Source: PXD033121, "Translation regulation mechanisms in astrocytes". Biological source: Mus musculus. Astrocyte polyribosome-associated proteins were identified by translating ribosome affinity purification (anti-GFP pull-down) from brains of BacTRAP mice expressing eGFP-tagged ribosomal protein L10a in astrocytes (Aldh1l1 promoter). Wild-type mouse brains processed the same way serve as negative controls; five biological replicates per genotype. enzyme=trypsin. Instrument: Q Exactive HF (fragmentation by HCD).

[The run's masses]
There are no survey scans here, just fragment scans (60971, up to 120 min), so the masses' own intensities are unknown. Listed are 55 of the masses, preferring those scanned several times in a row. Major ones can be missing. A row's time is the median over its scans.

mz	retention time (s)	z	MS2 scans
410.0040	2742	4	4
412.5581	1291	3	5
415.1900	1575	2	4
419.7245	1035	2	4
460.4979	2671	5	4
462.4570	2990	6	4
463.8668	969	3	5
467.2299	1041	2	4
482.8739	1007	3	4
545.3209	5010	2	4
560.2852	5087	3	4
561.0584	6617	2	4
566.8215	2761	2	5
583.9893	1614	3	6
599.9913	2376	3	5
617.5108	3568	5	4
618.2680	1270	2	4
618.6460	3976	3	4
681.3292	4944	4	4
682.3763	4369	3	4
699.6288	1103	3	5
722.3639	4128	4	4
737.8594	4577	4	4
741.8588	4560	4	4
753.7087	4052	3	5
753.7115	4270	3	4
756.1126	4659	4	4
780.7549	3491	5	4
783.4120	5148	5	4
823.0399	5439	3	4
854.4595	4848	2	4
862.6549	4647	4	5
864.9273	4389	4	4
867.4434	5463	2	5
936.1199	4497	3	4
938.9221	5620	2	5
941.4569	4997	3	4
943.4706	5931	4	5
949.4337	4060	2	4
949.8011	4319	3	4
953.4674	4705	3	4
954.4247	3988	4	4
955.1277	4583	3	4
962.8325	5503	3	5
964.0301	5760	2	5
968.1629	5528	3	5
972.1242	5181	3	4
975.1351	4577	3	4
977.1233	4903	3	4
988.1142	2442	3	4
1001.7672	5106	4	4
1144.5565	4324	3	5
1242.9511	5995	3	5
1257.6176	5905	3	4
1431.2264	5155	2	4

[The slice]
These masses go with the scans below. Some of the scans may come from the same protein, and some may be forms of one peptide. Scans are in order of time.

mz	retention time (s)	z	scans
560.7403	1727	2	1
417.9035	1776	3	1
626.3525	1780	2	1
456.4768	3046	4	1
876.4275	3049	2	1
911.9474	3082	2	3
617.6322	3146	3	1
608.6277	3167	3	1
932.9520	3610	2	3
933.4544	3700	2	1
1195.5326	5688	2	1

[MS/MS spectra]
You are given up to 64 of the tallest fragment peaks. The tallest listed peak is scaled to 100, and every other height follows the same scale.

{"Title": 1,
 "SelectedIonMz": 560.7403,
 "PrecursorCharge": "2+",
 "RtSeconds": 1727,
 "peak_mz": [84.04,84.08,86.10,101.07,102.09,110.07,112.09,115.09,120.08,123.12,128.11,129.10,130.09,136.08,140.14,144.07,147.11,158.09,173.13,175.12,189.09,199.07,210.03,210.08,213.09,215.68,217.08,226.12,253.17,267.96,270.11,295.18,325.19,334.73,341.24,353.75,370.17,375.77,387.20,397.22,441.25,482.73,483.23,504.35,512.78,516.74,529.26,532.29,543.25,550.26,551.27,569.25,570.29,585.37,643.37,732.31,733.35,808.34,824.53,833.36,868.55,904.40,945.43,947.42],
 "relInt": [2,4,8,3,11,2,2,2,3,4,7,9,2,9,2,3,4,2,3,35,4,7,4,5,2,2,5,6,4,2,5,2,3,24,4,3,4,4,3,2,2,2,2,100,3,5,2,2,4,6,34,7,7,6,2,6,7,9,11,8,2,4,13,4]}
Candidate sequences:
* DTATYYC(+57.02)AR (very strong, 99%)
Protein: Fab4201 heavy chain (A0A0M3KL48) (or a close relative)
What each peak is:
mz,ion
112.09,R-NH3 immonium
136.08,Y immonium
158.09,y1-NH3
175.12,y1
189.09,a2
199.07,b2-H2O
217.08,b2
270.11,b3-H2O
569.25,y4
732.31,y5
833.36,y6
904.40,y7

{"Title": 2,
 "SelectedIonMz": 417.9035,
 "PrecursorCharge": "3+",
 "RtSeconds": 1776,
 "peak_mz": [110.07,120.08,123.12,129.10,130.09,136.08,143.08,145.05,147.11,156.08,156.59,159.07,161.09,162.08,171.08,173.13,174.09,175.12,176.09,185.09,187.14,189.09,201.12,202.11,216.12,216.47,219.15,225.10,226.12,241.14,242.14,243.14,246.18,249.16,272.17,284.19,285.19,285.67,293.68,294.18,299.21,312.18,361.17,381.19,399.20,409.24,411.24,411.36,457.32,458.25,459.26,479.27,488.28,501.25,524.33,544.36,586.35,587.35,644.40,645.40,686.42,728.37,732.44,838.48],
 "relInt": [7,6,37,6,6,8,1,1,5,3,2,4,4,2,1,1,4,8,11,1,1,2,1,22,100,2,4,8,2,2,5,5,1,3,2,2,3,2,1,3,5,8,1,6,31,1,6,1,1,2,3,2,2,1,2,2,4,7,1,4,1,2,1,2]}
Candidate sequences:
* YLHSLNIVHR (strong, 90%)
Protein: Serine/threonine-protein kinase DCLK1 (Dclk1, Q9JLM8)
What each peak is:
mz,ion
110.07,H immonium
136.08,Y immonium
156.59,y2++
175.12,y1
249.16,a2
312.18,y2
411.24,y3
479.27,y8-H2O++
488.28,y8++
501.25,b4
524.33,y4
728.37,b6
838.48,y7

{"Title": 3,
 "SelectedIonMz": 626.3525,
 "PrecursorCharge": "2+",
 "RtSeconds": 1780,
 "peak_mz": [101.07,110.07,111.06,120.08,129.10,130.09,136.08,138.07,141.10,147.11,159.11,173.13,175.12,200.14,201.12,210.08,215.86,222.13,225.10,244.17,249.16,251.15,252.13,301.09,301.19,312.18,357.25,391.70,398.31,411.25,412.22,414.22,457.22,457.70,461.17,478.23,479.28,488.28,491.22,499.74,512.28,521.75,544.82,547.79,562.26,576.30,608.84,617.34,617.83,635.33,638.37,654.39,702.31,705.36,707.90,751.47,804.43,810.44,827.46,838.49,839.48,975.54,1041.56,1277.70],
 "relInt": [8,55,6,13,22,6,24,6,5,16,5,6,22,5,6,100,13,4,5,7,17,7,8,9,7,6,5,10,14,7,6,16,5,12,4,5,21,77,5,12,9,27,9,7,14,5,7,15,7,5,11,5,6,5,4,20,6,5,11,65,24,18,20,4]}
Same neutral mass as scan 2, in a different charge state and at about the same time. The peaks in common include that scan's y1, y2, y3, y7 and y8++.
Candidate sequences:
* YLHSLNIVHR (very strong, 99%)
Protein: Serine/threonine-protein kinase DCLK1 (Dclk1, Q9JLM8)
What each peak is:
mz,ion
110.07,H immonium
136.08,Y immonium
173.13,int(SL-CO)
175.12,y1
201.12,int(SL)
225.10,int(HS)
249.16,a2
251.15,int(LH)
312.18,y2
411.25,y3
414.22,b3
479.28,y8-H2O++
488.28,y8++
544.82,y9++
617.34,precursor-H2O++
617.83,precursor-NH3++
638.37,y5
751.47,y6
838.49,y7
975.54,y8

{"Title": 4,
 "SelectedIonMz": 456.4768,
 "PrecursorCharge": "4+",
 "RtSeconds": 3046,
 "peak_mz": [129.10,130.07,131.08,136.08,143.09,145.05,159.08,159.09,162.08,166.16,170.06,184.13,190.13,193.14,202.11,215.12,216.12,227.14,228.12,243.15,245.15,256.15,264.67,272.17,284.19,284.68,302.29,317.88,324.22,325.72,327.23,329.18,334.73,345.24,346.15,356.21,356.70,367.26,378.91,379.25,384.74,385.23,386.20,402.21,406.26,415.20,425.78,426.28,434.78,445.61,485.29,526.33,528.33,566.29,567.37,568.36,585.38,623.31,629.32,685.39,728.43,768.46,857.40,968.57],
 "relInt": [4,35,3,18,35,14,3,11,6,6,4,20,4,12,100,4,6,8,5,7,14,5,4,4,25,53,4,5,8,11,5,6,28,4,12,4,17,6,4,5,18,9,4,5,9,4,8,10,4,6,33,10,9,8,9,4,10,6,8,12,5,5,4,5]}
Candidate sequences:
* ASGNIHNYLTWYQQK (weak, 60%)
* something unlisted (weak, 40%)
Protein: LC protein (LC, A0A0C6EL31), if the peptide is right
What each peak is:
mz,ion
129.10,y1-H2O
131.08,a2
136.08,Y immonium
159.08,b2
159.09,W immonium
386.20,y3-NH3
566.29,y4
857.40,b8

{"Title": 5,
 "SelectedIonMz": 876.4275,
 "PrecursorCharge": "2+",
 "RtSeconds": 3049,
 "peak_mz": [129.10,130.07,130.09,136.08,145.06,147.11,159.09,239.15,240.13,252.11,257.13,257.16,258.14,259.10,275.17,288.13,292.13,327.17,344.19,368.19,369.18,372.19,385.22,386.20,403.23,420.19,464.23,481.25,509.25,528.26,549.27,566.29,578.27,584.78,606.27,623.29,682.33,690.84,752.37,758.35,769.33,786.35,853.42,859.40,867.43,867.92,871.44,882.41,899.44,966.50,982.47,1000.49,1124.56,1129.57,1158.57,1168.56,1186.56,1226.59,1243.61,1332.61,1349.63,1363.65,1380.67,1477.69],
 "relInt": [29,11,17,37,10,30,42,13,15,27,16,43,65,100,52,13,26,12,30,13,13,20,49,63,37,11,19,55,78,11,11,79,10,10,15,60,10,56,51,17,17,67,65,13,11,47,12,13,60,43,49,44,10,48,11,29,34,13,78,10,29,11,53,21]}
Candidate sequences:
* SGNIHNYLTWYQQK (very strong, 99%)
Protein: LC protein (LC, A0A0C6EL31)
What each peak is:
mz,ion
129.10,y1-H2O
130.09,y1-NH3
136.08,Y immonium
145.06,b2
147.11,y1
159.09,W immonium
252.11,int(HN)
257.13,int(QQ)
257.16,y2-H2O
258.14,y2-NH3
259.10,b3
275.17,y2
288.13,int(TW)
292.13,int(YQ)
344.19,a4
372.19,b4
385.22,y3-H2O
386.20,y3-NH3
403.23,y3
420.19,int(YQQ)
481.25,a5
509.25,b5
528.26,int(IHNY)
549.27,y4-NH3
566.29,y4
584.78,b10-H2O++
606.27,b6-NH3
623.29,b6
682.33,y10-NH3++
690.84,y10++
752.37,y5
758.35,a7
769.33,b7-NH3
786.35,b7
853.42,y6
867.43,precursor-H2O++
867.92,precursor-NH3++
871.44,a8
882.41,b8-NH3
899.44,b8
966.50,y7
982.47,b9-H2O
1000.49,b9
1129.57,y8
1158.57,a10
1168.56,b10-H2O
1186.56,b10
1226.59,y9-NH3
1243.61,y9
1332.61,b11-NH3
1349.63,b11
1363.65,y10-NH3
1380.67,y10
1477.69,b12

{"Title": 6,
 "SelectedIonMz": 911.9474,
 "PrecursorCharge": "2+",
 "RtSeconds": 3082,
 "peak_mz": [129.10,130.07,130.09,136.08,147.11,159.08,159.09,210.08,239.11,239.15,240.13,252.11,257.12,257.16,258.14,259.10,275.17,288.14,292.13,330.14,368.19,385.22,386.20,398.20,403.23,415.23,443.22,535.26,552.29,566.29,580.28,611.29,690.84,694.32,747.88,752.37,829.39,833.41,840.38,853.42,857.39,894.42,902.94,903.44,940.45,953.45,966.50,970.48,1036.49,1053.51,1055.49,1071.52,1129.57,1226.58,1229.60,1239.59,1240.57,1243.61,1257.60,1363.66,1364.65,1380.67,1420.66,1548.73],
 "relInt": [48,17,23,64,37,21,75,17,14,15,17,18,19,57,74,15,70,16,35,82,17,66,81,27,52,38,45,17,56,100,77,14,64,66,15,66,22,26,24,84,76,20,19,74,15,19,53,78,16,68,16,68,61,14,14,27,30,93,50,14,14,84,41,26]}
Relative to scan 5, the neutral mass is about 71.04 Da heavier. Recurring here: scan 5's y4, y5, y6, y7, y8, y9, y10 and y10++. Shifted by that mass: that scan's b3 to 330.14 (b4 here), b4 to 443.22 (b5 here), b5 to 580.28 (b6 here), b6 to 694.32 (b7 here), b7 to 857.39 (b8 here).
Candidate sequences:
* ASGNIHNYLTWYQQK (very strong, 99%)
Protein: LC protein (LC, A0A0C6EL31)
What each peak is:
mz,ion
129.10,y1-H2O
130.09,y1-NH3
136.08,Y immonium
147.11,y1
159.08,b2
159.09,W immonium
252.11,int(HN)
257.12,int(QQ)
257.16,y2-H2O
258.14,y2-NH3
259.10,int(SGN)
275.17,y2
288.14,int(TW)
292.13,int(YQ)
330.14,b4
385.22,y3-H2O
386.20,y3-NH3
403.23,y3
415.23,a5
443.22,b5
552.29,a6
566.29,y4
580.28,b6
690.84,y10++
694.32,b7
752.37,y5
829.39,a8
853.42,y6
857.39,b8
902.94,precursor-H2O++
903.44,precursor-NH3++
953.45,b9-NH3
966.50,y7
970.48,b9
1053.51,b10-H2O
1071.52,b10
1129.57,y8
1226.58,y9-NH3
1239.59,b11-H2O
1240.57,b11-NH3
1243.61,y9
1257.60,b11
1380.67,y10
1420.66,b12
1548.73,b13

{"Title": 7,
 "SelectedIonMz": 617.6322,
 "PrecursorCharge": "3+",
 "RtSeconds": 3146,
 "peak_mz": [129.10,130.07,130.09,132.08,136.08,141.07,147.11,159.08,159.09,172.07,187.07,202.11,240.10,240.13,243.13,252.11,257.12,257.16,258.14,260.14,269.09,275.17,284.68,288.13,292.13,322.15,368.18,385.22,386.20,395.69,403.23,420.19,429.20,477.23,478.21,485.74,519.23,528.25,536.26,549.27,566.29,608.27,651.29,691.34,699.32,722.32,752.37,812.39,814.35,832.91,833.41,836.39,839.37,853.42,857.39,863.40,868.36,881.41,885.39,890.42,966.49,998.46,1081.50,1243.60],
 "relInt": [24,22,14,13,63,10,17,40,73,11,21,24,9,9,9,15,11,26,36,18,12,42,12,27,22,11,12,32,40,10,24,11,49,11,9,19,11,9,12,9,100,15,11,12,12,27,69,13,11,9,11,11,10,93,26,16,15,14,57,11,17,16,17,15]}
Against scan 6, this peptide measures about 27.99 Da heavier. Shared peaks include that scan's y1, y2, y3, y4, y5, y6, y7 and y9. Shifted by that mass: scan 6's b2 to 187.07, b6 to 608.27, b7 to 722.32, b8 to 885.39, b9 to 998.46.
Candidate sequences:
* AS(+27.99)GNIHNYLTWYQQK (moderate, 80%)
* (+27.99)-ASGNIHNYLTWYQQK (very weak, 10%)
* something unlisted (very weak, 10%)
Same sequence; the site is what is uncertain.
Protein: LC protein (LC, A0A0C6EL31)
What each peak is for the leading candidate:
mz,ion
129.10,y1-H2O
130.09,y1-NH3
136.08,Y immonium
147.11,y1
159.08,a2
159.09,W immonium
172.07,int(GN)
187.07,b2
252.11,int(HN)
257.12,int(QQ)
257.16,y2-H2O
258.14,y2-NH3
260.14,int(TW-CO)
275.17,y2
288.13,int(TW)
292.13,int(YQ)
385.22,y3-H2O
386.20,y3-NH3
403.23,y3
420.19,int(YQQ)
528.25,int(IHNY)
549.27,y4-NH3
566.29,y4
608.27,b6
722.32,b7
752.37,y5
832.91,y13++
833.41,y13++ M+1
836.39,y6-NH3
853.42,y6
857.39,a8
868.36,b8-NH3
881.41,y14-H2O++
885.39,b8
890.42,y14++
966.49,y7
998.46,b9
1081.50,b10-H2O
1243.60,y9

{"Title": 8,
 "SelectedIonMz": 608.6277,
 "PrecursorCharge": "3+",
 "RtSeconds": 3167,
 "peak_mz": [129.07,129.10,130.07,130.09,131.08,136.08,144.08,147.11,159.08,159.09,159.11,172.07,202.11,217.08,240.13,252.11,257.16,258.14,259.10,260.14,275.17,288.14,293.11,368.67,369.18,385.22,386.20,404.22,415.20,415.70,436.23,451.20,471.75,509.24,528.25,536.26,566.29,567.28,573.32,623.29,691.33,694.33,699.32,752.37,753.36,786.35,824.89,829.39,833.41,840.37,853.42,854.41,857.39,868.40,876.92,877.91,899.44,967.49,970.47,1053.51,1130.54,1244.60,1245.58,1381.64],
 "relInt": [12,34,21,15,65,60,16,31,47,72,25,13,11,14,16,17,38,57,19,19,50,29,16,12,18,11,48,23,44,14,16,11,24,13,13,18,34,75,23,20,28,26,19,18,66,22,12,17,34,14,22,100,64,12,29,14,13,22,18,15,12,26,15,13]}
Relative to scan 6, this peptide measures about 0.98 Da heavier. Recurring here: scan 6's b2, b7, b8, b9, y1 and y2. Shifted by that mass: that scan's y3 to 404.22, y4 to 567.28, y5 to 753.36, y6 to 854.41, y7 to 967.49.
Candidate sequences:
* ASGNIHNYLTWYQ(+0.98)QK (very strong, 98%)
Protein: LC protein (LC, A0A0C6EL31)
What each peak is:
mz,ion
129.10,y1-H2O
130.09,y1-NH3
131.08,a2
136.08,Y immonium
147.11,y1
159.08,b2
159.09,W immonium
172.07,int(GN)
252.11,int(HN)
257.16,y2-H2O
258.14,y2-NH3
259.10,int(SGN)
260.14,int(TW-CO)
275.17,y2
288.14,int(TW)
293.11,int(YQ(+0.98))
368.67,y5-NH3++
386.20,y3-H2O
404.22,y3
451.20,int(TWY)
528.25,int(IHNY)
536.26,b10++
567.28,y4
691.33,y10++
694.33,b7
753.36,y5
824.89,y13-NH3++
829.39,a8
833.41,y13++
840.37,b8-NH3
854.41,y6
857.39,b8
868.40,y14-NH3++
876.92,y14++
967.49,y7
970.47,b9
1053.51,b10-H2O
1244.60,y9
1381.64,y10

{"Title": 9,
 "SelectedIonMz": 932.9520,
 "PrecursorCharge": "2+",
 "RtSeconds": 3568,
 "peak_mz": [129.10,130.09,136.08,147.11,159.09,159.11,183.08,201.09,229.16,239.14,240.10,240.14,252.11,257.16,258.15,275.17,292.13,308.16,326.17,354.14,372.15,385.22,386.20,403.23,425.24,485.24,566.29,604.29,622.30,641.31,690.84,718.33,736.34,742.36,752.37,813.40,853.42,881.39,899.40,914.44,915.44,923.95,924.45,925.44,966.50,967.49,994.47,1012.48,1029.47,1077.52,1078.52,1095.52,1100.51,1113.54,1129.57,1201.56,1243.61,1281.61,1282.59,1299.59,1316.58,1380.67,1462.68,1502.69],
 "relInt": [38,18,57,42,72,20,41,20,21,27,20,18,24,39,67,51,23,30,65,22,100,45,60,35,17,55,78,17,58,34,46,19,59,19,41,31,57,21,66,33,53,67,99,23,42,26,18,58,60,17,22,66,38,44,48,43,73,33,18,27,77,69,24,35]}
Compared with scan 6, this peptide measures about 42.01 Da heavier. Shared peaks include that scan's y4, y5, y6, y7, y8, y9, y10 and y10++. Shifted by that mass: that scan's b2 to 201.09, b4 to 372.15, b5 to 485.24, b6 to 622.30, b7 to 736.34.
Candidate sequences:
* (+42.01)-ASGNIHNYLTWYQQK (strong, 90%)
Protein: LC protein (LC, A0A0C6EL31)
What each peak is:
mz,ion
129.10,y1-H2O
130.09,y1-NH3
136.08,Y immonium
147.11,y1
159.09,W immonium
183.08,b2-H2O
201.09,b2
240.10,b3-H2O
252.11,int(HN)
257.16,y2-H2O
258.15,y2-NH3
275.17,y2
292.13,int(YQ)
354.14,b4-H2O
372.15,b4
385.22,y3-H2O
386.20,y3-NH3
403.23,y3
485.24,b5
566.29,y4
604.29,b6-H2O
622.30,b6
641.31,b11-H2O++
690.84,y10++
718.33,b7-H2O
736.34,b7
752.37,y5
853.42,y6
881.39,b8-H2O
899.40,b8
923.95,precursor-H2O++
924.45,precursor-NH3++
966.50,y7
994.47,b9-H2O
1012.48,b9
1095.52,b10-H2O
1113.54,b10
1129.57,y8
1243.61,y9
1281.61,b11-H2O
1282.59,b11-NH3
1380.67,y10
1462.68,b12

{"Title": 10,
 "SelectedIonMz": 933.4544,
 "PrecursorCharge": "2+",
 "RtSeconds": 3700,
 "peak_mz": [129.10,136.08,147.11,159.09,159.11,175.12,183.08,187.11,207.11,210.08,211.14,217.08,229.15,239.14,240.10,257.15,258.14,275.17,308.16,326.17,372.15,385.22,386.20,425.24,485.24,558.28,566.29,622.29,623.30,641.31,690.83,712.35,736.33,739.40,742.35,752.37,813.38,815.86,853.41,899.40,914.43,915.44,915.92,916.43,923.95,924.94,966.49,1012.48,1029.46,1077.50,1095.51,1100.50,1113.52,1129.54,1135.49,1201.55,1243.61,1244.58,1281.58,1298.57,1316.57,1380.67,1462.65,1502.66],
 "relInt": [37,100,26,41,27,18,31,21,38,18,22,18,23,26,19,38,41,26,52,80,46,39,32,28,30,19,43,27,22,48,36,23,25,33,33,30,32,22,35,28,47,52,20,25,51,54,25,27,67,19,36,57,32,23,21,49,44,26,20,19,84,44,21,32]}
Relative to scan 6, this peptide measures about 43.01 Da heavier. Shared peaks include that scan's y4, y5, y6, y7, y8, y9, y10 and y10++. Moved by the same mass: scan 6's b6 to 623.30.
Candidate sequences:
* (+43.01)-ASGNIHNYLTWYQQK (moderate, 75%)
* something unlisted (very weak, 25%)
Protein: LC protein (LC, A0A0C6EL31), if the peptide is right
What each peak is:
mz,ion
129.10,y1-H2O
136.08,Y immonium
147.11,y1
159.09,W immonium
258.14,y2-NH3
275.17,y2
386.20,y3-NH3
566.29,y4
623.30,b6
690.83,y10++
752.37,y5
853.41,y6
924.94,precursor-NH3++
966.49,y7
1129.54,y8
1243.61,y9
1380.67,y10

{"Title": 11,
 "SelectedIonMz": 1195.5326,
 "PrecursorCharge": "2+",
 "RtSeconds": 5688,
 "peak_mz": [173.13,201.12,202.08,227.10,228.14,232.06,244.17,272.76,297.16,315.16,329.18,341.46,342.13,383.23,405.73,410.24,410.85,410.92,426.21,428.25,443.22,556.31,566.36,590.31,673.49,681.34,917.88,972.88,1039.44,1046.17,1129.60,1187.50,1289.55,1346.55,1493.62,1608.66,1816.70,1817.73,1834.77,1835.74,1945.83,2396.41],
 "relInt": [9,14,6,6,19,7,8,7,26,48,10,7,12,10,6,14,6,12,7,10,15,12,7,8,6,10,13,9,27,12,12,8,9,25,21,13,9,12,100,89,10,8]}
Candidate sequences:
* INSLQPEDFGSYYCQHFWR (very strong, 99%)
Protein: LC protein (LC, A0A0C6EL31)
What each peak is:
mz,ion
173.13,int(SL-CO)
201.12,int(SL)
228.14,b2
297.16,b3-H2O
315.16,b3
329.18,int(SLQ)
342.13,int(PED)
410.24,b4-H2O
428.25,b4
443.22,int(NSLQ)
556.31,b5
917.88,y14++
1039.44,y7
1289.55,y9
1346.55,y10
1493.62,y11
1608.66,y12
1817.73,y14-NH3
1834.77,y14
1945.83,y15-NH3

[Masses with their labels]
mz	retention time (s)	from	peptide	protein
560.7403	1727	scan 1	DTATYYC(+57.02)AR	Fab4201 heavy chain (A0A0M3KL48) (or a close relative)
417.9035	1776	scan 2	YLHSLNIVHR	Dclk1
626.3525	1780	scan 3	YLHSLNIVHR	Dclk1
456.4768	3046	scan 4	ASGNIHNYLTWYQQK (uncertain)	LC protein (A0A0C6EL31), if the peptide is right
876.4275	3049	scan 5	SGNIHNYLTWYQQK	LC protein (A0A0C6EL31)
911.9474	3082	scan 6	ASGNIHNYLTWYQQK	LC protein (A0A0C6EL31)
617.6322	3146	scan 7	AS(+27.99)GNIHNYLTWYQQK (site uncertain)	LC protein (A0A0C6EL31)
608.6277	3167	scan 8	ASGNIHNYLTWYQ(+0.98)QK	LC protein (A0A0C6EL31)
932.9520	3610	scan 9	(+42.01)-ASGNIHNYLTWYQQK	LC protein (A0A0C6EL31)
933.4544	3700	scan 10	(+43.01)-ASGNIHNYLTWYQQK (uncertain)	LC protein (A0A0C6EL31), if the peptide is right
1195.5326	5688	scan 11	INSLQPEDFGSYYCQHFWR	LC protein (A0A0C6EL31)

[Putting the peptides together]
- Scans 5, 6, 7, 8, 9 and 11: 3 peptides of LC protein (LC, A0A0C6EL31). These scans cover residues 45-59 and 95-113 of its 234 residues. Scans 4 and 10 may belong here too.